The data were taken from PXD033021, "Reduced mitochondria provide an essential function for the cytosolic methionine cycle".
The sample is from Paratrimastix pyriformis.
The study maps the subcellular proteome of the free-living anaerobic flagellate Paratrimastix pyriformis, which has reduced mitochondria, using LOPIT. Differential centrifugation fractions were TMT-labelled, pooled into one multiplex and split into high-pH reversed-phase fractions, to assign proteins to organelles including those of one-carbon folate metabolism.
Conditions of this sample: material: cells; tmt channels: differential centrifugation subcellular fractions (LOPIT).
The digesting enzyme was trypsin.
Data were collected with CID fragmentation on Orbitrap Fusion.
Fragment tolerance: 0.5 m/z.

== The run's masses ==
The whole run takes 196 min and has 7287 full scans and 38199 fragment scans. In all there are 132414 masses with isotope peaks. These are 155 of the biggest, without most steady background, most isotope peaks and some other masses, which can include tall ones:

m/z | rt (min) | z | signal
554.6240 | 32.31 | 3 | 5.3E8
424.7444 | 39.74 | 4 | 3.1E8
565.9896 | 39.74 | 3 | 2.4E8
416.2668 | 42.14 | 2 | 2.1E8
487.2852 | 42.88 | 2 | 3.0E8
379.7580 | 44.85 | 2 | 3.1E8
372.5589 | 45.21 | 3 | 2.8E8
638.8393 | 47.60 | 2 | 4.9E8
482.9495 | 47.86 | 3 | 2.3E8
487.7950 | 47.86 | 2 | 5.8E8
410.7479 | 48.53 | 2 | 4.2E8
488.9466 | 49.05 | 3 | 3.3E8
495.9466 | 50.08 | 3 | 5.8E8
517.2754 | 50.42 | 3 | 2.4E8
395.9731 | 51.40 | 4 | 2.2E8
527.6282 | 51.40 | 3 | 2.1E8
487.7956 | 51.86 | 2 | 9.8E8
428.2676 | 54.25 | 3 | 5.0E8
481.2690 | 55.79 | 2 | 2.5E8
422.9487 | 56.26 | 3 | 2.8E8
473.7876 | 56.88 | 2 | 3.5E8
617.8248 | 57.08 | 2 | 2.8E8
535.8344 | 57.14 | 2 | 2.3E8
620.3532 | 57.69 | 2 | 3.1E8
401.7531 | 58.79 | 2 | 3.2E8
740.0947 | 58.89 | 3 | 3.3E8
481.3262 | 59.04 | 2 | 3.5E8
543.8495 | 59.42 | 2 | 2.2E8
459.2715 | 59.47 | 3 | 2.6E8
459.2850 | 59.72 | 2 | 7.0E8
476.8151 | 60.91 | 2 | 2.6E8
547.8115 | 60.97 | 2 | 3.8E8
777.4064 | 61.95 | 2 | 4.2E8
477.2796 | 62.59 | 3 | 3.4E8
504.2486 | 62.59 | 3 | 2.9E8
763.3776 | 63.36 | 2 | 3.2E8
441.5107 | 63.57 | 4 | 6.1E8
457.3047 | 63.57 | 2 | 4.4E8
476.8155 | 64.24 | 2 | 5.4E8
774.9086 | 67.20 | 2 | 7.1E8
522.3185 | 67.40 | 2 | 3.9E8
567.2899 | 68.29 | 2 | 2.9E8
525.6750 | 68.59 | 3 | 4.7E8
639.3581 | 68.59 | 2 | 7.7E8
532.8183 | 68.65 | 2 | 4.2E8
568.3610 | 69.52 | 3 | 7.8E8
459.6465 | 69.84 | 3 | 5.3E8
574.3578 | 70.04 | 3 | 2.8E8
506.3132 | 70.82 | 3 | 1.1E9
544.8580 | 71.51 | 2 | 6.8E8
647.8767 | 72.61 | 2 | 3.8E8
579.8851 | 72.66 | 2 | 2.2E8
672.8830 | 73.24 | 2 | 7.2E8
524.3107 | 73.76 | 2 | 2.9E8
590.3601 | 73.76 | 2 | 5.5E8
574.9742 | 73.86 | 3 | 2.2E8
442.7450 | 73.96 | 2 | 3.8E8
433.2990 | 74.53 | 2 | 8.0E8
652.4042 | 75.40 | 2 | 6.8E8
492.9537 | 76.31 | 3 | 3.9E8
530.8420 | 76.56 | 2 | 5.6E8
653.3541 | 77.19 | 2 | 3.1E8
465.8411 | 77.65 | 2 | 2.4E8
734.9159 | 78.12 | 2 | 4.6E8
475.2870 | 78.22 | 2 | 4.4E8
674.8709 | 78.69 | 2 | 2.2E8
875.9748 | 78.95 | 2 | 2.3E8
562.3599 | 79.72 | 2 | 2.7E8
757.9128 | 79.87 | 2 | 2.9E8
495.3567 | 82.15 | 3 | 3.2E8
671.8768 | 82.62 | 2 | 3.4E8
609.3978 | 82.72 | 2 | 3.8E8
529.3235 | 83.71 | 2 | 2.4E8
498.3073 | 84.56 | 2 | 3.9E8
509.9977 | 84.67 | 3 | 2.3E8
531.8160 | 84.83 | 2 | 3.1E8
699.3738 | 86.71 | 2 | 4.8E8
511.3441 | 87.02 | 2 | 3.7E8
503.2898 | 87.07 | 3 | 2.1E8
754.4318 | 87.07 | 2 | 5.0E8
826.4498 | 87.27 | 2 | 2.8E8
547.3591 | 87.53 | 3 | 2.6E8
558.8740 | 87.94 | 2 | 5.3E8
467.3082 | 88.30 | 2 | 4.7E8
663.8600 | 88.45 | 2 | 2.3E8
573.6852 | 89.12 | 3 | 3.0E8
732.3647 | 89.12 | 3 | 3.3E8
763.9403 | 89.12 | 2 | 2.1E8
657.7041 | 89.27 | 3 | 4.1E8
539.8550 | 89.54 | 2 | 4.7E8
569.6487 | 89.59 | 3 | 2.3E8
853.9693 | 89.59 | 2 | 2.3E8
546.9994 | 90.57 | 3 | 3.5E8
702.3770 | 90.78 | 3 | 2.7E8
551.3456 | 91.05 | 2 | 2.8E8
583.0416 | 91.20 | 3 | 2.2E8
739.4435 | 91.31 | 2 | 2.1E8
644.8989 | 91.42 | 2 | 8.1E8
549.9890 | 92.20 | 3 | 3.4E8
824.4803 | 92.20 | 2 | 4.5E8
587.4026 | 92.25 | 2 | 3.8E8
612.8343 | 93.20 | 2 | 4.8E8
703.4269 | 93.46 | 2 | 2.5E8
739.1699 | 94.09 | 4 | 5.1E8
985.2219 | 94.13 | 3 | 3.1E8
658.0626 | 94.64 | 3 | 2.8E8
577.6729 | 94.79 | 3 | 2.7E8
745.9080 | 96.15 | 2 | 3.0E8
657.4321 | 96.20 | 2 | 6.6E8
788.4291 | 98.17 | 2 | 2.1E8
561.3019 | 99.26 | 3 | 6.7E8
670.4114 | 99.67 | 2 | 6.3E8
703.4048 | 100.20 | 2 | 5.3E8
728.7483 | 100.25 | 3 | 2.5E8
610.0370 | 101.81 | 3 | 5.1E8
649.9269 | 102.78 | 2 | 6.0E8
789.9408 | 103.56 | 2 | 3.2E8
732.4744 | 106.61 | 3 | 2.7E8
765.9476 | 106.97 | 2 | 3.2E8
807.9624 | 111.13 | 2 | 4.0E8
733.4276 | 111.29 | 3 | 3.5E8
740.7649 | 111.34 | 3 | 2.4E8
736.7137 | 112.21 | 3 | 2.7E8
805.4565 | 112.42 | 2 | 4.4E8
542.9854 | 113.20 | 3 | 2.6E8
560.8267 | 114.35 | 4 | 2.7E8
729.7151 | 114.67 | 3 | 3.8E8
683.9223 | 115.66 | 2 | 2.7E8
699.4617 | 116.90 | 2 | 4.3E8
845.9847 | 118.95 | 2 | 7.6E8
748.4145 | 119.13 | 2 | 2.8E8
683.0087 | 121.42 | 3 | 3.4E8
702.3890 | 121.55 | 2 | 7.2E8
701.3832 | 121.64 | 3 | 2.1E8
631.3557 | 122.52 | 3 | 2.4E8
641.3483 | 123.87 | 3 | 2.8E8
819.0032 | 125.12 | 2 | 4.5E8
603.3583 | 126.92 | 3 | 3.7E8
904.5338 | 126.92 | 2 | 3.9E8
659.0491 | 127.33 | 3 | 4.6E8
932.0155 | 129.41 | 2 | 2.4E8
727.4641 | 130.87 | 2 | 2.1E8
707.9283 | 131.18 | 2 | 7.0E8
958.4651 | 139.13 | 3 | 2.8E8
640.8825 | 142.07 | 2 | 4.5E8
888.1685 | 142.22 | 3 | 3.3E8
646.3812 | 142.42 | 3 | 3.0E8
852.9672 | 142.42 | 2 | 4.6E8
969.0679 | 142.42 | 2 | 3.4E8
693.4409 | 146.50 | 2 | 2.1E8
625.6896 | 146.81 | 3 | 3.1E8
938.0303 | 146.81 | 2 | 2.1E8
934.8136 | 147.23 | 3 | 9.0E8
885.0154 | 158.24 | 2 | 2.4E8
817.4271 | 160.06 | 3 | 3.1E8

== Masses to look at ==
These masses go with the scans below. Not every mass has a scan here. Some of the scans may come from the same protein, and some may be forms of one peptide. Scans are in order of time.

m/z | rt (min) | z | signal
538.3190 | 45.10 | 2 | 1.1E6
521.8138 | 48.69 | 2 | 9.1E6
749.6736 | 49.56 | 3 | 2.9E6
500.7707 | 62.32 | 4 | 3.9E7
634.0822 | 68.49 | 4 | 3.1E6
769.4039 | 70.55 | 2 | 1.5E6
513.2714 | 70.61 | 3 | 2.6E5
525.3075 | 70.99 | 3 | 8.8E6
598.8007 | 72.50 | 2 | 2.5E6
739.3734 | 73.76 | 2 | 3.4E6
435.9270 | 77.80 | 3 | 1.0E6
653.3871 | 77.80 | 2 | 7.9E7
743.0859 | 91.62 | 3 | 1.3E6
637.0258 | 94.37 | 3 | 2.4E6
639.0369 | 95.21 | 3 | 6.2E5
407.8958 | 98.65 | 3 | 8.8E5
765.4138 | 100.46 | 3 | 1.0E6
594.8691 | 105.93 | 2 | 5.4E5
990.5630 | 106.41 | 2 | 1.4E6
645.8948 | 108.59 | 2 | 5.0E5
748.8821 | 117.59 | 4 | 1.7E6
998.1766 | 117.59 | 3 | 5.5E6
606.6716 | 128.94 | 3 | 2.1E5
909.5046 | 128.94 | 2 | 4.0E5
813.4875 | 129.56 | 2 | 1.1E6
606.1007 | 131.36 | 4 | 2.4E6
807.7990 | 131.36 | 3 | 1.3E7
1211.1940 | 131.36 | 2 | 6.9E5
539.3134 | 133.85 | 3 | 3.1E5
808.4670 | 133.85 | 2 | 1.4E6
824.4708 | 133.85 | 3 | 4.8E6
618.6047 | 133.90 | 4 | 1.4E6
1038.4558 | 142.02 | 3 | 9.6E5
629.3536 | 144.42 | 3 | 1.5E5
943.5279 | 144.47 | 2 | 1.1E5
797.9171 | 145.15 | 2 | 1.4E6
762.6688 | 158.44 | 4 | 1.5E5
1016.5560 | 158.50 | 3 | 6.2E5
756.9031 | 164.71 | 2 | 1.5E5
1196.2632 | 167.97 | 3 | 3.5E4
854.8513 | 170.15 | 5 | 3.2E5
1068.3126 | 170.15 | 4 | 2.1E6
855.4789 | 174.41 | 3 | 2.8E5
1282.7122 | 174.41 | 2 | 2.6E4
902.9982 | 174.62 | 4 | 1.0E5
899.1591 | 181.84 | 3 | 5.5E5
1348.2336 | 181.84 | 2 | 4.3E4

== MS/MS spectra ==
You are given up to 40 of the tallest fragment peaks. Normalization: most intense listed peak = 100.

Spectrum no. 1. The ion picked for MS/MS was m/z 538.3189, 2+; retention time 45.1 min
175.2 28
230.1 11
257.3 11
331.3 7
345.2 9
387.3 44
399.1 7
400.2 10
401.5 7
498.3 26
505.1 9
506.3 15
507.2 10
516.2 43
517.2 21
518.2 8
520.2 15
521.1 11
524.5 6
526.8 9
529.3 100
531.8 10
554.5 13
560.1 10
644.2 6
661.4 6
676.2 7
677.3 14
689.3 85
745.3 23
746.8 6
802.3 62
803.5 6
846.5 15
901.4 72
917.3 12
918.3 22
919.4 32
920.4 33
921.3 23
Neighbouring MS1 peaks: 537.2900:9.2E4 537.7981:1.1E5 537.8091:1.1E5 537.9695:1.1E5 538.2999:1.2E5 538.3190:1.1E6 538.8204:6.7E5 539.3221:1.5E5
Identified fragments:
175.2	y(1)
387.3	y(3)
516.2	y(4)
644.2	y(5)
745.3	y(6)
331.3	b(1)
560.1	b(3)
689.3	b(4)
802.3	b(5)
901.4	b(6)
661.4	a(4)
529.3	precursor-H2O++
803.5	b(5) iso1
Plausible peptides:
  [+229.1629]-TTQEIVR (prob. 0.99)

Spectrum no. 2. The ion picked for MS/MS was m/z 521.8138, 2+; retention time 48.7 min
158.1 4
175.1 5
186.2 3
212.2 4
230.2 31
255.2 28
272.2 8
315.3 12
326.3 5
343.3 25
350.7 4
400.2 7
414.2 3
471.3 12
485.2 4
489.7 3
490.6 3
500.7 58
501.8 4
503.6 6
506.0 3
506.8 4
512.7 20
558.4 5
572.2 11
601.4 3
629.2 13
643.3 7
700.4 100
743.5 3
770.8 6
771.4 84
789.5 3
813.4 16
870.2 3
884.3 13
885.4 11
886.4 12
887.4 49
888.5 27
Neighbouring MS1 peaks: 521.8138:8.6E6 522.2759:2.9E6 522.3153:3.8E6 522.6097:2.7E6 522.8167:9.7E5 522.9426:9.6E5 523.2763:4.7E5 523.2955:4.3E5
Identified fragments:
175.1	y(1)
272.2	y(2)
414.2	y(4)
485.2	y(5)
572.2	y(6)
643.3	y(7)
700.4	y(8)
350.7	y(8)++
400.2	b(2)
471.3	b(3)
558.4	b(4)
629.2	b(5)
771.4	b(7)
158.1	y(1)-NH3
255.2	y(2)-NH3
315.3	a(1)
601.4	a(5)
743.5	a(7)
343.3	b(1) or y(3)
512.7	precursor-H2O++
Plausible peptides:
  [+229.1629]-LGASAAAPR (prob. 0.90)

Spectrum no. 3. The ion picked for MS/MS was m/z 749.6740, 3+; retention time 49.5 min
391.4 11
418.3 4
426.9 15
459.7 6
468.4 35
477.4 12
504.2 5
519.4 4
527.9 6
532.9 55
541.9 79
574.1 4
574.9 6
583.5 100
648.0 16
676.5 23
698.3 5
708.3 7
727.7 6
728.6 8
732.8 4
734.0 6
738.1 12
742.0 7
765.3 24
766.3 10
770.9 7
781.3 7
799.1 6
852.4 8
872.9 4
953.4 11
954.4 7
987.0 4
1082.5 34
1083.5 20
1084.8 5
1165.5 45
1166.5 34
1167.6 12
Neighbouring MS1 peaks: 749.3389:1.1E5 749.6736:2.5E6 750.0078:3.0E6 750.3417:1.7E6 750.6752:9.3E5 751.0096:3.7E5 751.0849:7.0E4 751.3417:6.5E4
Identified fragments:
504.2	y(4)
708.3	y(6)
765.3	y(7)
1165.5	y(11)
583.5	y(11)++
698.3	y(13)++
734.0	y(14)++
781.3	b(5)
391.4	b(5)++
852.4	b(6)
426.9	b(6)++
1082.5	b(8)
541.9	b(8)++
676.5	b(11)++
742.0	b(12)++
732.8	b(12)-H2O++
468.4	y(9)-H2O++ or b(7)-H2O++
477.4	y(9)++ or b(7)++
648.0	y(12)++ or b(10)++
953.4	y(9) or b(7)
766.3	y(7) iso1
1083.5	b(8) iso1
1166.5	y(11) iso1
Plausible peptides:
  [+229.1629]-HNNGEATEPDGMGGFNNTR (prob. 0.99)

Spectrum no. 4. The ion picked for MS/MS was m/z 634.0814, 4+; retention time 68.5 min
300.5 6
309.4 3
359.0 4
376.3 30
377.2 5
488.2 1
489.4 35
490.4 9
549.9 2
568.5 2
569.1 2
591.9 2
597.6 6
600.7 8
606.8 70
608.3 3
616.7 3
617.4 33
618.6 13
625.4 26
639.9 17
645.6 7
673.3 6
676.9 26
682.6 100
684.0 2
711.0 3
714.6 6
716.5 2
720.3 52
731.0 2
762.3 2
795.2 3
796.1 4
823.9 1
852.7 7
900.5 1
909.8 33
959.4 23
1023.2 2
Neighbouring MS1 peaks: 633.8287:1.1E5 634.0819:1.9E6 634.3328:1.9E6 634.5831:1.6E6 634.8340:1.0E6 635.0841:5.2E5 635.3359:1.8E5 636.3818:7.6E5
Identified fragments:
376.3	y(1)
489.4	y(2)
617.4	y(3)
309.4	y(3)++
716.5	y(4)
359.0	y(4)++
731.0	b(10)++
795.2	b(11)++
852.7	b(13)++
909.8	b(14)++
606.8	b(14)+++
959.4	b(15)++
639.9	b(15)+++
682.6	b(16)+++
720.3	b(17)+++
377.2	y(1) iso1
490.4	y(2) iso1
618.6	y(3) iso1
Plausible peptides:
  [+229.1629]-GTFQVHTHC[+57.0215]YEGGNVQLK[+229.1629] (prob. 0.99)

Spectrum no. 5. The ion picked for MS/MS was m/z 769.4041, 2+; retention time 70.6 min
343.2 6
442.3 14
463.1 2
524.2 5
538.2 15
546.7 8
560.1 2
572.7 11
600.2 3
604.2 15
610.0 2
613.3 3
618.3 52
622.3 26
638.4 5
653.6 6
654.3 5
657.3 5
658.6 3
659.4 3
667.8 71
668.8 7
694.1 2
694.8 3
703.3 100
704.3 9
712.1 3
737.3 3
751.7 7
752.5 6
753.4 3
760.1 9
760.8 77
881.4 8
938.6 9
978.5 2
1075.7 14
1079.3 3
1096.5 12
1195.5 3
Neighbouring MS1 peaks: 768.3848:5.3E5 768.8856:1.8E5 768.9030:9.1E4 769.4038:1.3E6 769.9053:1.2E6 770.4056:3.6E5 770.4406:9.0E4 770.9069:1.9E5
Identified fragments:
463.1	y(4)
600.2	y(5)
657.3	y(6)
1096.5	y(10)
1195.5	y(11)
343.2	b(1)
442.3	b(2)
638.4	b(4)
881.4	b(6)
938.6	b(7)
1075.7	b(8)
538.2	b(8)++
618.3	b(9)++
667.8	b(10)++
703.3	b(11)++
1079.3	y(10)-NH3
760.8	precursor-H2O++
Plausible peptides:
  [+229.1629]-IVPVNEGHC[+57.0215]VAN (prob. 0.99)

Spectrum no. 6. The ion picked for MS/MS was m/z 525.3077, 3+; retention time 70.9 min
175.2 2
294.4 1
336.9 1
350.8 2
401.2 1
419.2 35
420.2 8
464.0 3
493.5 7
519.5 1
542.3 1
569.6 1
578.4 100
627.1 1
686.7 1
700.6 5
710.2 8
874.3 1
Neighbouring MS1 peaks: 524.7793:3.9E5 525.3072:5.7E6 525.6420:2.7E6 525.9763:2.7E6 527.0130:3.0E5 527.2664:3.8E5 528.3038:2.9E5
Identified fragments:
419.2	y(3)
874.3	y(7)
350.8	b(2)++
464.0	b(4)++
578.4	b(6)++
420.2	y(3) iso1
Plausible peptides:
  [+229.1629]-K[+229.1629]LPENDPFR (prob. 0.99)

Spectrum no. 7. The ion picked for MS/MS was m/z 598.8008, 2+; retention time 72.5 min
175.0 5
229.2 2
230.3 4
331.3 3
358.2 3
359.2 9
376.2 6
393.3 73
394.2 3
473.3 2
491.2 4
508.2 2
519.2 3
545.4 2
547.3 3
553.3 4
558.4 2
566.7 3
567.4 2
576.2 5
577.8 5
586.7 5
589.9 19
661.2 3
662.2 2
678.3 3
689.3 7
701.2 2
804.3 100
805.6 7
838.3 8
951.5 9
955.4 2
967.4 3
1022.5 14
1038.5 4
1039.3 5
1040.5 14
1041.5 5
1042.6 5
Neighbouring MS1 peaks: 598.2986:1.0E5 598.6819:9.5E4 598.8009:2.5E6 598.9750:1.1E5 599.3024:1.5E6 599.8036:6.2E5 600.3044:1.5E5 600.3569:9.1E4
Identified fragments:
175.0	y(1)
393.3	y(3)
508.2	y(4)
678.3	y(6)
838.3	y(7)
359.2	b(1)
519.2	b(2)
576.2	b(3)
689.3	b(4)
804.3	b(5)
951.5	b(6)
1022.5	b(7)
229.2	y(2)-NH3
376.2	y(3)-NH3
331.3	a(1)
589.9	precursor-H2O++
394.2	y(3) iso1
Plausible peptides:
  [+229.1629]-EC[+57.0215]GLDFAR (prob. 0.99)

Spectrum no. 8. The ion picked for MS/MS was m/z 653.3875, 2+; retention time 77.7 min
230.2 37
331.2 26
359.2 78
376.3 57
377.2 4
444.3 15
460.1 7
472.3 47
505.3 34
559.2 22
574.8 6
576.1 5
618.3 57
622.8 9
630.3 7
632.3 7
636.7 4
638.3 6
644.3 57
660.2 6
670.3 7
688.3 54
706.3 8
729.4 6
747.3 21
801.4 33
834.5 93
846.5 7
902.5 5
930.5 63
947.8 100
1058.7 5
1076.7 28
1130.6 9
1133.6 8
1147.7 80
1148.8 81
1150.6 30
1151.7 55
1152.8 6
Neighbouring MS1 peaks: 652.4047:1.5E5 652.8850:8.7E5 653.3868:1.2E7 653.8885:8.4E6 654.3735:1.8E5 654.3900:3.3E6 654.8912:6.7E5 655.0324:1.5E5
Identified fragments:
376.3	y(1)
505.3	y(2)
618.3	y(3)
747.3	y(4)
834.5	y(5)
947.8	y(6)
359.2	b(1)
472.3	b(2)
559.2	b(3)
688.3	b(4)
801.4	b(5)
930.5	b(6)
729.4	y(4)-H2O
670.3	b(4)-H2O
331.2	a(1)
444.3	a(2)
902.5	a(6)
644.3	precursor-H2O++
377.2	y(1) iso1
Plausible peptides:
  [+229.1629]-EISELEK[+229.1629] (prob. 0.99)

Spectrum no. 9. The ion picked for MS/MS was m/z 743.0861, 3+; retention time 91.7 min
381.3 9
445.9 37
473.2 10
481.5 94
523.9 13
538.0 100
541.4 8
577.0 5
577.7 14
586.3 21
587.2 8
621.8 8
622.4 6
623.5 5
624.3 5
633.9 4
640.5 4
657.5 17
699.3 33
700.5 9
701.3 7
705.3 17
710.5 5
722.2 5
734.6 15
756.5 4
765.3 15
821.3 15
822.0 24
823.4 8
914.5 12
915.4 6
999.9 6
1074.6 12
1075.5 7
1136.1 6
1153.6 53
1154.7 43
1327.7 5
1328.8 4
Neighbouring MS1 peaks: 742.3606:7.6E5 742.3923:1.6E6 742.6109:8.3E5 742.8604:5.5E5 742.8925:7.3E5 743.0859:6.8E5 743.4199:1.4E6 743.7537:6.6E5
Identified fragments:
586.3	y(6)
699.3	y(7)
914.5	y(9)
1153.6	y(12)
577.7	y(12)++
633.9	y(13)++
624.3	b(4)
381.3	b(5)++
445.9	b(6)++
481.5	b(7)++
1074.6	b(8)
538.0	b(8)++
621.8	b(10)++
657.5	b(11)++
765.3	b(13)++
821.3	b(14)++
587.2	y(6) iso1
700.5	y(7) iso1
915.4	y(9) iso1
1075.5	b(8) iso1
1154.7	y(12) iso1
Plausible peptides:
  [+229.1629]-TPPVHEALPAASQLPLGGSR (prob. 0.99)

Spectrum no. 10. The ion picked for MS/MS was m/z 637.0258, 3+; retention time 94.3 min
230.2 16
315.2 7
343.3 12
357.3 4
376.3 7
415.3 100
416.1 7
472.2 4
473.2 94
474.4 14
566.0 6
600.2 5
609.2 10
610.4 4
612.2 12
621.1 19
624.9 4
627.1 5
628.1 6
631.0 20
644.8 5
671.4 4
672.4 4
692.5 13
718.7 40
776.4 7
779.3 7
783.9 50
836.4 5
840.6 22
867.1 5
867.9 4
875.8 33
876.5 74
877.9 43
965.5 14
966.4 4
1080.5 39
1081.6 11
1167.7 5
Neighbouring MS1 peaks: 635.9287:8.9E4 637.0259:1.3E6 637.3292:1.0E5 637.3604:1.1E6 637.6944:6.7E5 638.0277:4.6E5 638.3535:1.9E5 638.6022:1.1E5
Identified fragments:
376.3	y(1)
415.3	y(5)++
566.0	y(8)++
609.2	y(9)++
644.8	y(10)++
718.7	y(11)++
783.9	y(12)++
343.3	b(1)
621.1	b(3)
692.5	b(4)
779.3	b(5)
836.4	b(6)
965.5	b(7)
1080.5	b(8)
1167.7	b(9)
612.2	y(3)-NH3
473.2	y(2) or y(6)++
631.0	precursor-H2O+++
966.4	b(7) iso1
1081.6	b(8) iso1
Plausible peptides:
  [+229.1629]-LMFASGEDSLRPK[+229.1629] (prob. 0.99)

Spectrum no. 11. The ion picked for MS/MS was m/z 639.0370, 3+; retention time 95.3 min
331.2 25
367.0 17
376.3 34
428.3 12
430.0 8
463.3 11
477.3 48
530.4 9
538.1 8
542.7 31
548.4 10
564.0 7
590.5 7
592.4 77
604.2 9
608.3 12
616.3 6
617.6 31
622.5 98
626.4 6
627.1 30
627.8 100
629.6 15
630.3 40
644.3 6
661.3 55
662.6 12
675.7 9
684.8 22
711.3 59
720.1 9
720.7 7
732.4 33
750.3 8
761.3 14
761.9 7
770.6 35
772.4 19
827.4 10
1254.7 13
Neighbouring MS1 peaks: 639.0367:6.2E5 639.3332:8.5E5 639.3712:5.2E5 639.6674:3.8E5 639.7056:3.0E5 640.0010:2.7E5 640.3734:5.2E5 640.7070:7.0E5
Identified fragments:
376.3	y(1)
463.3	y(2)
661.3	y(4)
331.2	y(4)++
732.4	y(5)
367.0	y(5)++
428.3	b(2)
622.5	b(4)
542.7	b(8)++
592.4	b(9)++
1254.7	b(10)
627.8	b(10)++
770.6	b(13)++
644.3	y(4)-NH3
761.3	b(13)-H2O++
Plausible peptides:
  [+229.1629]-VVPPPSDYVAPTSK[+229.1629] (prob. 0.99)

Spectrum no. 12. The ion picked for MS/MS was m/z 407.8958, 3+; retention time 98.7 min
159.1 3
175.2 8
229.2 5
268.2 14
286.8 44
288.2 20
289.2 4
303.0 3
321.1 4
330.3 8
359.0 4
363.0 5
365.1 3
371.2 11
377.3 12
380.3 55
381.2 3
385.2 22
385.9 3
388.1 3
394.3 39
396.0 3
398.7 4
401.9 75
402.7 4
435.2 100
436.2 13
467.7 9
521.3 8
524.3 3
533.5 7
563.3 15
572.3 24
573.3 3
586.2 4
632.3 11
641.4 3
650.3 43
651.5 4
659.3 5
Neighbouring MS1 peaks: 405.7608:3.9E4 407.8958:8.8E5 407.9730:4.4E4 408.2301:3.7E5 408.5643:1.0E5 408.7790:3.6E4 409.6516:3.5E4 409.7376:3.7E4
Identified fragments:
175.2	y(1)
288.2	y(2)
435.2	y(3)
572.3	y(4)
286.8	y(4)++
659.3	y(5)
330.3	y(5)++
377.3	b(1)
563.3	b(2)
650.3	b(3)
394.3	b(4)++
467.7	b(5)++
524.3	b(6)++
632.3	b(3)-H2O
385.2	b(4)-H2O++
401.9	precursor-H2O+++
159.1	imm(W)
436.2	y(3) iso1
573.3	y(4) iso1
Plausible peptides:
  [+229.1629]-FWSHFLR (prob. 0.99)

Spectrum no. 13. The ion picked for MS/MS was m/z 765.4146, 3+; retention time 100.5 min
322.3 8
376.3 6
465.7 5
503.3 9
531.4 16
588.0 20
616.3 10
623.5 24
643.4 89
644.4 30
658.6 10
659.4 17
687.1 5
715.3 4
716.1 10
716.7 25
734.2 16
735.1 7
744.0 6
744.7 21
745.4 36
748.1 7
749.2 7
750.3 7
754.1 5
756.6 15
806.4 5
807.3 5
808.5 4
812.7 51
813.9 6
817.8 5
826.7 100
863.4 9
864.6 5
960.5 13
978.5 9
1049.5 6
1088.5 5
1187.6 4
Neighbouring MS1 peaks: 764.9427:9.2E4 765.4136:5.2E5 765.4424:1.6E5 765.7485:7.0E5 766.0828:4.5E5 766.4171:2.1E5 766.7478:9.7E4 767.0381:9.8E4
Identified fragments:
376.3	y(1)
643.4	y(4)
322.3	y(4)++
806.4	y(5)
863.4	y(6)
978.5	y(7)
1049.5	y(8)
465.7	b(6)++
531.4	b(7)++
588.0	b(8)++
623.5	b(9)++
658.6	b(10)++
716.7	b(11)++
745.4	b(12)++
826.7	b(13)++
644.4	y(4) iso1
864.6	y(6) iso1
Plausible peptides:
  [+229.1629]-IYTHGEMLAAN[+0.9840]GYPGLK[+229.1629] (prob. 0.95)

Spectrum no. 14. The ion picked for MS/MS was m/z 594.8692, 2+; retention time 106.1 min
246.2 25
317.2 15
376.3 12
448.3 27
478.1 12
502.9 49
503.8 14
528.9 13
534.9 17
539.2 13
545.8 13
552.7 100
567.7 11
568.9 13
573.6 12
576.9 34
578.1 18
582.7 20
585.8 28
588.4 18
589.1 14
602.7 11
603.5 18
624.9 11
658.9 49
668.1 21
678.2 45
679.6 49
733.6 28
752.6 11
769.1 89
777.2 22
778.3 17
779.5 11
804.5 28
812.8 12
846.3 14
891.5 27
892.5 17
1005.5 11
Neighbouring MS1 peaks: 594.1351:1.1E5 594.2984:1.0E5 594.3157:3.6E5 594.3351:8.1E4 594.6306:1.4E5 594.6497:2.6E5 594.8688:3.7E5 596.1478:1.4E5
Identified fragments: nothing assigned
Plausible peptides: none found

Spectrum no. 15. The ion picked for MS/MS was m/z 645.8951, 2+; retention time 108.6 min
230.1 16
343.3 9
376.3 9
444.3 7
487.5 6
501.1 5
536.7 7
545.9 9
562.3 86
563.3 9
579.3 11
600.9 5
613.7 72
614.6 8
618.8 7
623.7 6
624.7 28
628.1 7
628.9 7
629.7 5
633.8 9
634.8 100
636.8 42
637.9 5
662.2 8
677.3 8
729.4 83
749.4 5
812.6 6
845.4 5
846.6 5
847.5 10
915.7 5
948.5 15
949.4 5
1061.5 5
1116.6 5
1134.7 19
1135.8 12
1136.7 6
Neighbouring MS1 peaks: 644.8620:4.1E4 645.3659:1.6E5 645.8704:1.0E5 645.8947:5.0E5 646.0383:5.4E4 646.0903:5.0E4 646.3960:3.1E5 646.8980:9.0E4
Identified fragments:
376.3	y(1)
562.3	y(2)
677.3	y(3)
847.5	y(5)
948.5	y(6)
343.3	b(1)
444.3	b(2)
729.4	b(5)
915.7	b(6)
636.8	precursor-H2O++
563.3	y(2) iso1
949.4	y(6) iso1
Plausible peptides:
  [+229.1629]-LTGLDWK[+229.1629] (prob. 0.99)

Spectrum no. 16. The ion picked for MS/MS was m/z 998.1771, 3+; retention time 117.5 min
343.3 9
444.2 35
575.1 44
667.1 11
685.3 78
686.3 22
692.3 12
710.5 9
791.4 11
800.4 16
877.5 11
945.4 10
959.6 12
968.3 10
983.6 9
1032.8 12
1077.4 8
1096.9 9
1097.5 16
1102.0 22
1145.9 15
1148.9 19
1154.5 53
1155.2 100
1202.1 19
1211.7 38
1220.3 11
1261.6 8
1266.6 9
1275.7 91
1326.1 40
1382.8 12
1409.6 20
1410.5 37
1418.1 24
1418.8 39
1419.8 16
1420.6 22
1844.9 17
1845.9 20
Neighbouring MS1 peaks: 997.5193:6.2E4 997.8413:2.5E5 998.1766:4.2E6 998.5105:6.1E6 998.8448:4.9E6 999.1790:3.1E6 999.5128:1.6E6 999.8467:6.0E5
Identified fragments:
444.2	y(4)
685.3	y(6)
800.4	y(7)
1844.9	y(16)
1102.0	y(17)++
1326.1	y(21)++
343.3	b(1)
692.3	b(4)
791.4	b(5)
1148.9	b(6)
575.1	b(6)++
667.1	b(8)++
710.5	b(9)++
877.5	b(12)++
1032.8	b(14)++
1097.5	b(15)++
1154.5	b(16)++
1409.6	b(21)++
686.3	y(6) iso1
1845.9	y(16) iso1
Plausible peptides:
  [+229.1629]-LTFTVK[+229.1629]PSSSSC[+57.0215]YFEDLQPGDR (prob. 0.99)

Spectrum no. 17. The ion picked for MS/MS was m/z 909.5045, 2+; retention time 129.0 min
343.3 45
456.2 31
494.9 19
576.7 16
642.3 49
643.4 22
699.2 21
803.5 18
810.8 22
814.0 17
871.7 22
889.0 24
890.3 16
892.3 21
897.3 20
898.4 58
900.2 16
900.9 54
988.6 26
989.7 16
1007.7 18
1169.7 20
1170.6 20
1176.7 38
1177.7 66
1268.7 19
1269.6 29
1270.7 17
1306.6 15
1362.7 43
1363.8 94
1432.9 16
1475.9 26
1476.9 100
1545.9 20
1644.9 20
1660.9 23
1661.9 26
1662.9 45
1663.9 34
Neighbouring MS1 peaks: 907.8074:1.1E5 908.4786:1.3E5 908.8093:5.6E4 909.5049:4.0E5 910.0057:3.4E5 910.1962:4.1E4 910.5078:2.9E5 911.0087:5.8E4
Identified fragments:
1176.7	y(10)
1362.7	y(12)
1475.9	y(13)
343.3	b(1)
456.2	b(2)
642.3	b(4)
699.2	b(5)
1169.7	b(9)
1268.7	b(10)
988.6	b(8)-H2O
900.9	precursor-H2O++
643.4	b(4) iso1
989.7	b(8)-H2O iso1
Plausible peptides:
  [+229.1629]-LLGEGGYSYVYLVR (prob. 0.90)

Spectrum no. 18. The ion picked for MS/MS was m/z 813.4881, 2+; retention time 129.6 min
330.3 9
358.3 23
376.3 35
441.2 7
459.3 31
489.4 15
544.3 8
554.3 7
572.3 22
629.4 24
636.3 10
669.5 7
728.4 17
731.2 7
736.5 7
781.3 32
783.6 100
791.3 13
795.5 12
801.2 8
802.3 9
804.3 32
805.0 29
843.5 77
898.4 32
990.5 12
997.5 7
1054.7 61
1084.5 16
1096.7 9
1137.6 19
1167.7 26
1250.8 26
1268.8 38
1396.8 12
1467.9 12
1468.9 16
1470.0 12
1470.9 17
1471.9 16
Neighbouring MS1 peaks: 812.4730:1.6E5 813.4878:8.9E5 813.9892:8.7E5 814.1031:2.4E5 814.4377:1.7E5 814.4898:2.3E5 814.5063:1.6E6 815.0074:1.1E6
Identified fragments:
376.3	y(1)
489.4	y(2)
636.3	y(3)
783.6	y(4)
898.4	y(5)
997.5	y(6)
1054.7	y(7)
1167.7	y(8)
1268.8	y(9)
358.3	b(1)
459.3	b(2)
572.3	b(3)
629.4	b(4)
728.4	b(5)
843.5	b(6)
990.5	b(7)
1137.6	b(8)
1250.8	b(9)
441.2	b(2)-H2O
554.3	b(3)-H2O
330.3	a(1)
544.3	a(3)
804.3	precursor-H2O++
Plausible peptides:
  [+229.1629]-QTIGVDFFIK[+229.1629] (prob. 0.99)

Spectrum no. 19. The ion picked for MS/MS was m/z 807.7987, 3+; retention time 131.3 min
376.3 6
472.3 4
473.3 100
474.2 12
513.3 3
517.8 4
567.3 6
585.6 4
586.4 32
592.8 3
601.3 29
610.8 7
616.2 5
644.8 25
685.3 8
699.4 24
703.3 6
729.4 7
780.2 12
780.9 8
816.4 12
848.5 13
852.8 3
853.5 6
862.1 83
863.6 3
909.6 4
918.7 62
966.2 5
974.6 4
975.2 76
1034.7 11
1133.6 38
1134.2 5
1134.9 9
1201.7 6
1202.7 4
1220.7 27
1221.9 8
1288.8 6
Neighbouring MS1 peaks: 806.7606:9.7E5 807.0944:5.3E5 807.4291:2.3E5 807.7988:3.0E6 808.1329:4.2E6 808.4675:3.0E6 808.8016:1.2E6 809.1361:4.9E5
Identified fragments:
376.3	y(1)
473.3	y(2)
586.4	y(3)
699.4	y(4)
1201.7	y(8)
601.3	y(8)++
1288.8	y(9)
644.8	y(9)++
513.3	b(3)
848.5	b(6)
1034.7	b(8)
1133.6	b(9)
567.3	b(9)++
1220.7	b(10)
610.8	b(10)++
780.2	b(13)++
862.1	b(14)++
918.7	b(15)++
975.2	b(16)++
909.6	b(15)-H2O++
966.2	b(16)-H2O++
474.2	y(2) iso1
1221.9	b(10) iso1
Plausible peptides:
  [+229.1629]-GLITAYGEVSPNQYIIPK[+229.1629] (prob. 0.99)

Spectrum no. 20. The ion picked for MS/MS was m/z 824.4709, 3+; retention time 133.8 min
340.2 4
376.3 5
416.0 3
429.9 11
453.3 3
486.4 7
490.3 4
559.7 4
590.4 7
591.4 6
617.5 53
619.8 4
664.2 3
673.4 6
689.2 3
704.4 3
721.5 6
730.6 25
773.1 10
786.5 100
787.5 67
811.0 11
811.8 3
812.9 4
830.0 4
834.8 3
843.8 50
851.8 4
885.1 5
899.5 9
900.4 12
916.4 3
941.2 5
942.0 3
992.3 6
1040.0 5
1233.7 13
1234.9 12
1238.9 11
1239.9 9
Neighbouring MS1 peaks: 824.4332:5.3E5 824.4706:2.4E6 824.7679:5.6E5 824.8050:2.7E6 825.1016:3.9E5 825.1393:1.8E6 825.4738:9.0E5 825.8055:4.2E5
Identified fragments:
376.3	y(1)
590.4	y(3)
786.5	y(5)
899.5	y(6)
1238.9	y(9)
429.9	b(6)++
486.4	b(7)++
1233.7	b(9)
617.5	b(9)++
730.6	b(11)++
843.8	b(13)++
992.3	b(16)++
1239.9	y(9) iso1
Plausible peptides:
  [+229.1629]-AAYEGHLFDPELLPVTIK[+229.1629] (prob. 0.99)

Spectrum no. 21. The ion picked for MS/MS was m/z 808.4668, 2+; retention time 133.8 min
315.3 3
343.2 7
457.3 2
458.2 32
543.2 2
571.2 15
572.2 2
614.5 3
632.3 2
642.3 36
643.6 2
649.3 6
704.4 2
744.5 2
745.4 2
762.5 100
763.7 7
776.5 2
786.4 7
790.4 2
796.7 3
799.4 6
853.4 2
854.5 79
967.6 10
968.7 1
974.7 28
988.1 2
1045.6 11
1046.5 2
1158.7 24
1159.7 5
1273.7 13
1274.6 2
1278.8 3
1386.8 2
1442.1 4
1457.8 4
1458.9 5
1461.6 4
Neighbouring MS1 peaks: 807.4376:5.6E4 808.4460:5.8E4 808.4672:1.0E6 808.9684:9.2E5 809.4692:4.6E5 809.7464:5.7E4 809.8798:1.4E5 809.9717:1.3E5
Identified fragments:
649.3	y(5)
762.5	y(6)
974.7	y(8)
1045.6	y(9)
1158.7	y(10)
1273.7	y(11)
343.2	b(1)
458.2	b(2)
571.2	b(3)
642.3	b(4)
854.5	b(6)
967.6	b(7)
1278.8	b(10)
1442.1	b(11)
632.3	y(5)-NH3
744.5	y(6)-H2O
315.3	a(1)
543.2	a(3)
614.5	a(4)
799.4	precursor-H2O++
572.2	b(3) iso1
968.7	b(7) iso1
1159.7	y(10) iso1
1274.6	y(11) iso1
Plausible peptides:
  [+229.1629]-IDLAPDLPTLYR (prob. 0.99)

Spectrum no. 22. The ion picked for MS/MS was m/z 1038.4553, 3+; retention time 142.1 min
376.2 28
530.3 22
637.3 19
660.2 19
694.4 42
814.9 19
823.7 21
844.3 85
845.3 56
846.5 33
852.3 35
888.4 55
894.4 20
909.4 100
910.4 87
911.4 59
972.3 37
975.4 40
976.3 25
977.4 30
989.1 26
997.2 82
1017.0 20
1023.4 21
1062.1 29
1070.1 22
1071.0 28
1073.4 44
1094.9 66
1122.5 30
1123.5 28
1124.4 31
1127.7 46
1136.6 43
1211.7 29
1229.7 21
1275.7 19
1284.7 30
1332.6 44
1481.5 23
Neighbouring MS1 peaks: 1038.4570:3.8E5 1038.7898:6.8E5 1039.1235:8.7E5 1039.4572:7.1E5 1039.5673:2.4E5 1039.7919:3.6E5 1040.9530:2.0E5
Identified fragments:
376.2	y(1)
637.3	y(3)
694.4	y(4)
852.3	y(6)
909.4	y(7)
1070.1	y(16)++
530.3	b(5)
844.3	b(8)
975.4	b(9)
1122.5	b(10)
845.3	b(8) iso1
976.3	b(9) iso1
Plausible peptides:
  [+42.0106]-SATDIENAMFC[+57.0215]YQC[+57.0215]EQTIGGTGC[+57.0215]TK[+229.1629] (prob. 0.90)

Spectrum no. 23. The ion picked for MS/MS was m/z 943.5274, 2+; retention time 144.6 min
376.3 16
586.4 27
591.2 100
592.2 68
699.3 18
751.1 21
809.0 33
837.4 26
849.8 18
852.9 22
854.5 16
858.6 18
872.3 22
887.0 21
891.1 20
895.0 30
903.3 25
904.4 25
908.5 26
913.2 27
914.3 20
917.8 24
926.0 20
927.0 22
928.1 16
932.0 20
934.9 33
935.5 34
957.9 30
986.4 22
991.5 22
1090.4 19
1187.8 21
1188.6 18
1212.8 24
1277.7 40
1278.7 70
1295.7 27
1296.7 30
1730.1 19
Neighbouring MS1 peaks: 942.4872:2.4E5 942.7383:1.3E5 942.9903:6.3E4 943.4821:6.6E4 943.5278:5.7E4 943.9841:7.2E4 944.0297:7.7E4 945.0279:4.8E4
Identified fragments:
376.3	y(1)
872.3	y(5)
1187.8	y(7)
586.4	b(3)
699.3	b(4)
854.5	y(5)-H2O
934.9	precursor-H2O++
1188.6	y(7) iso1
Plausible peptides:
  [+229.1629]-LNELWEYSFVK[+229.1629] (prob. 0.90)

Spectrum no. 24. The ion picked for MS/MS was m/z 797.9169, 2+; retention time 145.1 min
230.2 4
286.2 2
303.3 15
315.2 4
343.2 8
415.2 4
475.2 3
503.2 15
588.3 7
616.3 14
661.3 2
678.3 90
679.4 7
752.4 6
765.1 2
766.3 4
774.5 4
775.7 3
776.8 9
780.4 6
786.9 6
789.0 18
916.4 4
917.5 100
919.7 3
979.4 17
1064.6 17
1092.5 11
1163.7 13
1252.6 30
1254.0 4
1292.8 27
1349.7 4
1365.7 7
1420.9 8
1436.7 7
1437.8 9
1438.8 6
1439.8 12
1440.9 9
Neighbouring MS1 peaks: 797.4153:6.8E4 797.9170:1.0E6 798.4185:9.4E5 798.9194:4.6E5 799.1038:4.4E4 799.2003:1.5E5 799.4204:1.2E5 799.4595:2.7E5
Identified fragments:
303.3	y(3)
678.3	y(6)
979.4	y(8)
1092.5	y(9)
1252.6	y(10)
343.2	b(1)
503.2	b(2)
616.3	b(3)
917.5	b(5)
1064.6	b(6)
1163.7	b(7)
1292.8	b(8)
1349.7	b(9)
1420.9	b(10)
286.2	y(3)-NH3
415.2	y(4)-NH3
661.3	y(6)-NH3
315.2	a(1)
475.2	a(2)
588.3	a(3)
774.5	a(4)
789.0	precursor-H2O++
679.4	y(6) iso1
Plausible peptides:
  [+229.1629]-LC[+57.0215]LWDFVEGAR (prob. 0.99)

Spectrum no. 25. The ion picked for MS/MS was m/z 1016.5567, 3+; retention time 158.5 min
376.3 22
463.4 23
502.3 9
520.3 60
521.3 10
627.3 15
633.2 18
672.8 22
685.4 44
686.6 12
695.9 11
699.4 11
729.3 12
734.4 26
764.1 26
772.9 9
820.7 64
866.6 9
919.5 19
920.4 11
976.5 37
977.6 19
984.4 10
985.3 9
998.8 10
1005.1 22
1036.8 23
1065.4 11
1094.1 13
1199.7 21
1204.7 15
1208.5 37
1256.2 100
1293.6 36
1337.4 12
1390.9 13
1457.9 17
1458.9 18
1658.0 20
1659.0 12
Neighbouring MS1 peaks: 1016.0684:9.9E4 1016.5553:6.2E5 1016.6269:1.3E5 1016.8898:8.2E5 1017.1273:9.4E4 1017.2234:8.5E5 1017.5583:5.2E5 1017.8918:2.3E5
Identified fragments:
376.3	y(1)
463.4	y(2)
520.3	y(3)
633.2	y(4)
734.4	y(5)
919.5	y(7)
976.5	y(8)
1204.7	y(10)
1390.9	y(11)
695.9	y(11)++
685.4	b(4)
984.4	b(7)
1457.9	b(11)
772.9	b(12)++
1658.0	b(13)
1036.8	b(16)++
1065.4	b(17)++
1208.5	b(20)++
1293.6	b(22)++
502.3	y(3)-H2O
866.6	b(6)-NH3
764.1	b(12)-H2O++
820.7	b(13)-H2O++
521.3	y(3) iso1
686.6	b(4) iso1
920.4	y(7) iso1
977.6	y(8) iso1
1458.9	b(11) iso1
1659.0	b(13) iso1
Plausible peptides:
  [+229.1629]-LQLTPTTEC[+57.0215]ALSIWDIGGQTIGSK[+229.1629] (prob. 0.99)

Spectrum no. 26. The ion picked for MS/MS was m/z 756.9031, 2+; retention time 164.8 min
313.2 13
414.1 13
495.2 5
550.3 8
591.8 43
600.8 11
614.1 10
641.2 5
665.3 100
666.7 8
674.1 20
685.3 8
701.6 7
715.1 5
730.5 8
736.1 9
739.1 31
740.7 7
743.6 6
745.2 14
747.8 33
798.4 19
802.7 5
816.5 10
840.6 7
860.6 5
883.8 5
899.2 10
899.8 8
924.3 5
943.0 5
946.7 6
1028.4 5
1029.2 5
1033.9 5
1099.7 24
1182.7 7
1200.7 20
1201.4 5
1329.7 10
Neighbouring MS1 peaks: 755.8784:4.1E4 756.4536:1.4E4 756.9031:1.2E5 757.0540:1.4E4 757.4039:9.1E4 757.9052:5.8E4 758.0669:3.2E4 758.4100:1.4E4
Identified fragments:
313.2	y(2)
414.1	y(3)
614.1	y(5)
715.1	y(6)
899.2	y(8)
685.3	b(4)
798.4	b(5)
1028.4	b(7)
1099.7	b(8)
1200.7	b(9)
1182.7	b(9)-H2O
1329.7	b(10)-H2O
747.8	precursor-H2O++
Plausible peptides:
  [+229.1629]-VVWAITEATFM[+15.9949] (prob. 0.99)

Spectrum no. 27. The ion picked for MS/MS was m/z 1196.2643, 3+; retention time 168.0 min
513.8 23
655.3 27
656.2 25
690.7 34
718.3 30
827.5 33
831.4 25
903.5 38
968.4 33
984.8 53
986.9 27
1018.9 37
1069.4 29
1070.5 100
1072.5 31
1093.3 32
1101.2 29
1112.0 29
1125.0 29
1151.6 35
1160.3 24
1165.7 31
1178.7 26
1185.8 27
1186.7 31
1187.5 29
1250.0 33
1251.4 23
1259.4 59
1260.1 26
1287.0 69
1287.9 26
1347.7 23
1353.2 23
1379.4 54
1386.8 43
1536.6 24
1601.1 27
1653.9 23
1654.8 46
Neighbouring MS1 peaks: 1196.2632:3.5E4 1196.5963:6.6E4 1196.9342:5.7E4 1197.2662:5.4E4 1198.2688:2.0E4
Identified fragments:
718.3	y(6)
831.4	y(7)
1070.5	y(10)
1185.8	y(11)
903.5	y(16)++
655.3	b(4)
1653.9	b(14)
984.8	b(16)++
1259.4	b(21)++
1601.1	b(28)++
1018.9	b(17)-H2O++
1250.0	b(21)-H2O++
Plausible peptides:
  [+229.1629]-EQPAPTAEEESALAQWSFVTDPAALEDSVLR (prob. 0.90)

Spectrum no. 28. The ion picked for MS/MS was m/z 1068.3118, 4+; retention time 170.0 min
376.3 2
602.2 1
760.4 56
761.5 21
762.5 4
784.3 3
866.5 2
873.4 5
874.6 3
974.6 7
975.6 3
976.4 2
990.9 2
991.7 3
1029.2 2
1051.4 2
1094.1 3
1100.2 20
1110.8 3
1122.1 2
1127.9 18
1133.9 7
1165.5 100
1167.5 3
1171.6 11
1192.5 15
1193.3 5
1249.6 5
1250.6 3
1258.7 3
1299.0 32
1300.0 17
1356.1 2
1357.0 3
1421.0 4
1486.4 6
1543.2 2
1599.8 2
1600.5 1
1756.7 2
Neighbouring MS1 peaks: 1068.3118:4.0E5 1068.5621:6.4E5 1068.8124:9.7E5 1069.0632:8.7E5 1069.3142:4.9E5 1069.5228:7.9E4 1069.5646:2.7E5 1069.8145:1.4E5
Identified fragments:
376.3	y(1)
760.4	y(5)
873.4	y(6)
974.6	y(7)
1258.7	b(10)
1110.8	b(19)++
1192.5	b(20)++
1249.6	b(21)++
1299.0	b(22)++
761.5	y(5) iso1
874.6	y(6) iso1
975.6	y(7) iso1
Plausible peptides:
  [+229.1629]-TLVGDDTVLDPVVEEISHAYNVDQMNIVTLPTGEK[+229.1629] (prob. 0.90)

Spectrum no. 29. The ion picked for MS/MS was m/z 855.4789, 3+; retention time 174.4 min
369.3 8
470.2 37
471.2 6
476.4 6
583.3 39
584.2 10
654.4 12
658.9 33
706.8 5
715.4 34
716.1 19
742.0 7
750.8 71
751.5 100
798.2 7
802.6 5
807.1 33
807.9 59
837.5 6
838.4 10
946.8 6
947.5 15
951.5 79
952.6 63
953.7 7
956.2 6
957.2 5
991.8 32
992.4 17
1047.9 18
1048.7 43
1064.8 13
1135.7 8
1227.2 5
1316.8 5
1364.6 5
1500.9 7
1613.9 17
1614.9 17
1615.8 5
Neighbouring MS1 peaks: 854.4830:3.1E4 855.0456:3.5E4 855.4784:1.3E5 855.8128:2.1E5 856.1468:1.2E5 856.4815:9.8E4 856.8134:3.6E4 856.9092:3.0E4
Identified fragments:
470.2	y(4)
583.3	y(5)
654.4	y(6)
951.5	y(9)
476.4	y(9)++
1064.8	y(10)
1135.7	y(11)
1316.8	b(9)
658.9	b(9)++
715.4	b(10)++
1500.9	b(11)
750.8	b(11)++
1613.9	b(12)
807.9	b(12)++
956.2	b(15)++
991.8	b(16)++
1047.9	b(17)++
837.5	y(8)-NH3
742.0	b(11)-H2O++
947.5	b(15)-H2O++ or b(15)-NH3++
471.2	y(4) iso1
584.2	y(5) iso1
1614.9	b(12) iso1
Plausible peptides:
  [+229.1629]-IWEADLTEELALPSIALPTPR (prob. 0.90)

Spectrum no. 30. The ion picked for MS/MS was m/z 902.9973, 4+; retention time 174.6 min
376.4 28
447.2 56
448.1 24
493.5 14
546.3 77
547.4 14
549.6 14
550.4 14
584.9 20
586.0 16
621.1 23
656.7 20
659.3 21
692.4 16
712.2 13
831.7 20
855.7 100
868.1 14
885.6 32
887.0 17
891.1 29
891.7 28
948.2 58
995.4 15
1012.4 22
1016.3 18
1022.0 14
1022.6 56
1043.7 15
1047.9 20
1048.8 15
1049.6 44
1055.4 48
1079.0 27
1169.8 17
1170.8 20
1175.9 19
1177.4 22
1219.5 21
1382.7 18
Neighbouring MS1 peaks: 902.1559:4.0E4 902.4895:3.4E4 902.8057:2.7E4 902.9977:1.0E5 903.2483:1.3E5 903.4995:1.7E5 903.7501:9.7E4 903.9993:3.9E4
Identified fragments:
376.4	y(1)
447.2	y(2)
546.3	y(3)
659.3	y(4)
1169.8	b(9)
1382.7	b(12)
855.7	b(15)++
891.1	b(16)++
1012.4	b(18)++
1047.9	b(19)++
1175.9	b(21)++
1219.5	b(22)++
547.4	y(3) iso1
Plausible peptides:
  [+229.1629]-AEEVAQQLAAAAQQAALEAQQSGTLQNLVAK[+229.1629] (prob. 0.60)
  something unlisted (prob. 0.40)

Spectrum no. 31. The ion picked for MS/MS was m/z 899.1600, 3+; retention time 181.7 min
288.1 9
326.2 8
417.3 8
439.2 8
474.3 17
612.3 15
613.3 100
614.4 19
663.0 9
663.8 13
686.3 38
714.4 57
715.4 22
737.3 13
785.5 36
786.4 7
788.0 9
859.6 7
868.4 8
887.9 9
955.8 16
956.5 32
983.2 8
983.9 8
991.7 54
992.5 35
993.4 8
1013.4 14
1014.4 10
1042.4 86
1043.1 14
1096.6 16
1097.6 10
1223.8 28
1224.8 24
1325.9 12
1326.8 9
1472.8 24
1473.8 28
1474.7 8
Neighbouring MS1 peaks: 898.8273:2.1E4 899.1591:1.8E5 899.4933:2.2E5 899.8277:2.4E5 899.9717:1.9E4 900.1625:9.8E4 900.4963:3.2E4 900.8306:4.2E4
Identified fragments:
288.1	y(2)
417.3	y(3)
613.3	y(5)
714.4	y(6)
1013.4	y(9)
1223.8	y(11)
612.3	y(11)++
474.3	b(2)
1096.6	b(8)
1325.9	b(10)
1472.8	b(11)
737.3	b(11)++
956.5	b(15)++
991.7	b(16)++
1042.4	b(17)++
686.3	b(4) or y(12)++
785.5	y(7) or b(12)++
614.4	y(5) iso1
715.4	y(6) iso1
1014.4	y(9) iso1
1097.6	b(8) iso1
1224.8	y(11) iso1
1326.8	b(10) iso1
1473.8	b(11) iso1
Plausible peptides:
  [+229.1629]-LMPDPLSLNDFPIDIATPVEIR (prob. 0.99)

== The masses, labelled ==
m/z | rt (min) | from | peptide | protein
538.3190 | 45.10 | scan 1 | [+229.1629]-TTQEIVR | non-specific serine/threonine protein kinase (A0ABQ8UGD7)
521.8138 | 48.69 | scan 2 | [+229.1629]-LGASAAAPR | -
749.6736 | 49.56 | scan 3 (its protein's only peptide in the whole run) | [+229.1629]-HNNGEATEPDGMGGFNNTR | AMP-activated protein kinase glycogen-binding domain-containing protein (A0ABQ8UGH8) (rests on one peptide)
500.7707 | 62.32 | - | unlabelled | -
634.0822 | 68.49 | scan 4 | [+229.1629]-GTFQVHTHC[+57.0215]YEGGNVQLK[+229.1629] | F-actin-capping protein subunit alpha (A0ABQ8UKL0)
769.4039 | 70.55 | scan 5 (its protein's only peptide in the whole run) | [+229.1629]-IVPVNEGHC[+57.0215]VAN | Actin (A0ABQ8UP96) (rests on one peptide)
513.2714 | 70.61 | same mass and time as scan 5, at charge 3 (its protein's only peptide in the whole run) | [+229.1629]-IVPVNEGHC[+57.0215]VAN | Actin (A0ABQ8UP96) (rests on one peptide)
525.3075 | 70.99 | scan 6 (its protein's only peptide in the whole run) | [+229.1629]-K[+229.1629]LPENDPFR | U3 small nucleolar ribonucleoprotein IMP3 (A0ABQ8UEH6) (rests on one peptide)
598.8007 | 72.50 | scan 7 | [+229.1629]-EC[+57.0215]GLDFAR | Ubiquitin-like domain-containing protein (A0ABQ8US81)
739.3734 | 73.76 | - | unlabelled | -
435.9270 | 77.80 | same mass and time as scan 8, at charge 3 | [+229.1629]-EISELEK[+229.1629] | Copii-coated vesicle protein (A0ABQ8UJE8)
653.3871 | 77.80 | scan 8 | [+229.1629]-EISELEK[+229.1629] | Copii-coated vesicle protein (A0ABQ8UJE8)
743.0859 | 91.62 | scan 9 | [+229.1629]-TPPVHEALPAASQLPLGGSR | La-related protein 1 (A0ABQ8UXJ6)
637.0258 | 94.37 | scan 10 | [+229.1629]-LMFASGEDSLRPK[+229.1629] | Smpdl3a protein (A0ABQ8U7H0)
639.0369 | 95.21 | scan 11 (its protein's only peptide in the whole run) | [+229.1629]-VVPPPSDYVAPTSK[+229.1629] | Centriolar and ciliogenesis-associated protein HYLS1 C-terminal domain-containing protein (A0ABQ8UUV1) (rests on one peptide)
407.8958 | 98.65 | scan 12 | [+229.1629]-FWSHFLR | La-related protein 1 (A0ABQ8UXJ6)
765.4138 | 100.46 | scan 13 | [+229.1629]-IYTHGEMLAAN[+0.9840]GYPGLK[+229.1629] | Hydroxylamine reductase (A0ABQ8U9F8)
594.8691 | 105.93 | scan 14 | unlabelled | -
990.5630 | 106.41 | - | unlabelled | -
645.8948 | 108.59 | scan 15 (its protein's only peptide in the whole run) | [+229.1629]-LTGLDWK[+229.1629] | COMM domain-containing protein (A0ABQ8URC2) (rests on one peptide)
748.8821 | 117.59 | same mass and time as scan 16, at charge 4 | [+229.1629]-LTFTVK[+229.1629]PSSSSC[+57.0215]YFEDLQPGDR | Copii-coated vesicle protein (A0ABQ8UJE8)
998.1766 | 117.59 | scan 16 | [+229.1629]-LTFTVK[+229.1629]PSSSSC[+57.0215]YFEDLQPGDR | Copii-coated vesicle protein (A0ABQ8UJE8)
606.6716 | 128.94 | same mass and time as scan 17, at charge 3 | [+229.1629]-LLGEGGYSYVYLVR | non-specific serine/threonine protein kinase (A0ABQ8UGD7)
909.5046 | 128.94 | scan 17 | [+229.1629]-LLGEGGYSYVYLVR | non-specific serine/threonine protein kinase (A0ABQ8UGD7)
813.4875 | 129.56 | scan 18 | [+229.1629]-QTIGVDFFIK[+229.1629] | Ras-related protein Rab-28 (A0ABQ8UQ85)
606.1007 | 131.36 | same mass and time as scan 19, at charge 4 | [+229.1629]-GLITAYGEVSPNQYIIPK[+229.1629] | F-actin-capping protein subunit alpha (A0ABQ8UKL0)
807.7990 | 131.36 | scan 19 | [+229.1629]-GLITAYGEVSPNQYIIPK[+229.1629] | F-actin-capping protein subunit alpha (A0ABQ8UKL0)
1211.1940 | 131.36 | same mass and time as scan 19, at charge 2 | [+229.1629]-GLITAYGEVSPNQYIIPK[+229.1629] | F-actin-capping protein subunit alpha (A0ABQ8UKL0)
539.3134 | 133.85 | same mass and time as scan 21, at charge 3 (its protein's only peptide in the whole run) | [+229.1629]-IDLAPDLPTLYR | Phosphatidylinositol N-acetylglucosaminyltransferase subunit A (A0ABQ8UMI8) (rests on one peptide)
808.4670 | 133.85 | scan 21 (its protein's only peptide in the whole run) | [+229.1629]-IDLAPDLPTLYR | Phosphatidylinositol N-acetylglucosaminyltransferase subunit A (A0ABQ8UMI8) (rests on one peptide)
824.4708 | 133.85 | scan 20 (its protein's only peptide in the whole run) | [+229.1629]-AAYEGHLFDPELLPVTIK[+229.1629] | acetyl-CoA C-acetyltransferase (A0ABQ8U685) (rests on one peptide)
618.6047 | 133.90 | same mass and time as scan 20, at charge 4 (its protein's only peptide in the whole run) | [+229.1629]-AAYEGHLFDPELLPVTIK[+229.1629] | acetyl-CoA C-acetyltransferase (A0ABQ8U685) (rests on one peptide)
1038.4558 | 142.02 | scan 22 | [+42.0106]-SATDIENAMFC[+57.0215]YQC[+57.0215]EQTIGGTGC[+57.0215]TK[+229.1629] | Hydroxylamine reductase (A0ABQ8U9F8)
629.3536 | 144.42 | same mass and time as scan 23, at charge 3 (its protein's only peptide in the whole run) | [+229.1629]-LNELWEYSFVK[+229.1629] | Uncharacterized protein (A0ABQ8U6Q7) (rests on one peptide)
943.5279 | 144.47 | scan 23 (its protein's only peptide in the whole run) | [+229.1629]-LNELWEYSFVK[+229.1629] | Uncharacterized protein (A0ABQ8U6Q7) (rests on one peptide)
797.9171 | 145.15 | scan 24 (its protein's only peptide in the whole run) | [+229.1629]-LC[+57.0215]LWDFVEGAR | Transducin family protein (A0ABQ8U7Q8) (rests on one peptide)
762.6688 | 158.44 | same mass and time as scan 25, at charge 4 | [+229.1629]-LQLTPTTEC[+57.0215]ALSIWDIGGQTIGSK[+229.1629] | Ras-related protein Rab-28 (A0ABQ8UQ85)
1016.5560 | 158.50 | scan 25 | [+229.1629]-LQLTPTTEC[+57.0215]ALSIWDIGGQTIGSK[+229.1629] | Ras-related protein Rab-28 (A0ABQ8UQ85)
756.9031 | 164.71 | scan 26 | [+229.1629]-VVWAITEATFM[+15.9949] | Hydroxylamine reductase (A0ABQ8U9F8)
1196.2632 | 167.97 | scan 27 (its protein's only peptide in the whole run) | [+229.1629]-EQPAPTAEEESALAQWSFVTDPAALEDSVLR | DNA repair and recombination protein RAD54B (A0ABQ8UK43) (rests on one peptide)
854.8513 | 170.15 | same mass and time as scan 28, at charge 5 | [+229.1629]-TLVGDDTVLDPVVEEISHAYNVDQMNIVTLPTGEK[+229.1629] | F-actin-capping protein subunit alpha (A0ABQ8UKL0)
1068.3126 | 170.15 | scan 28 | [+229.1629]-TLVGDDTVLDPVVEEISHAYNVDQMNIVTLPTGEK[+229.1629] | F-actin-capping protein subunit alpha (A0ABQ8UKL0)
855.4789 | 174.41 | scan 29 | [+229.1629]-IWEADLTEELALPSIALPTPR | Cancer susceptibility candidate protein 1 (A0ABQ8UM48)
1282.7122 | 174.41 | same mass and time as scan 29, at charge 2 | [+229.1629]-IWEADLTEELALPSIALPTPR | Cancer susceptibility candidate protein 1 (A0ABQ8UM48)
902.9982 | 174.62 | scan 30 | [+229.1629]-AEEVAQQLAAAAQQAALEAQQSGTLQNLVAK[+229.1629] (uncertain) | Cancer susceptibility candidate protein 1 (A0ABQ8UM48), if the peptide is right
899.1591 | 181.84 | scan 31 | [+229.1629]-LMPDPLSLNDFPIDIATPVEIR | Ubiquitin-like domain-containing protein (A0ABQ8US81)
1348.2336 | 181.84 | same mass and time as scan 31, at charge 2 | [+229.1629]-LMPDPLSLNDFPIDIATPVEIR | Ubiquitin-like domain-containing protein (A0ABQ8US81)

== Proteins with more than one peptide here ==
- Scans 1 and 17: 2 peptides of non-specific serine/threonine protein kinase (PAPYR_7369, A0ABQ8UGD7). These scans cover residues 22-35 and 177-183 of its 1910 residues.
- Scans 4, 19 and 28: 3 peptides of F-actin-capping protein subunit alpha (PAPYR_4139, A0ABQ8UKL0). These scans cover residues 32-84 and 186-203 of its 283 residues.
- Scans 7 and 31: 2 peptides of Ubiquitin-like domain-containing protein (PAPYR_2229, A0ABQ8US81). These scans cover residues 106-113 and 122-143 of its 147 residues.
- Scans 8 and 16: 2 peptides of Copii-coated vesicle protein (PAPYR_4655, A0ABQ8UJE8). These scans cover residues 19-40 and 121-127 of its 196 residues.
- Scans 9 and 12: 2 peptides of La-related protein 1 (PAPYR_2051, A0ABQ8UXJ6). These scans cover residues 1106-1112 and 1295-1314 of its 1389 residues.
- Scans 13, 22 and 26: 3 peptides of Hydroxylamine reductase (PAPYR_8970, A0ABQ8U9F8). These scans cover residues 2-26, 69-79 and 267-283 of its 687 residues.
- Scans 18 and 25: 2 peptides of Ras-related protein Rab-28 (PAPYR_3924, A0ABQ8UQ85). These scans cover residues 57-66 and 68-91 of its 304 residues.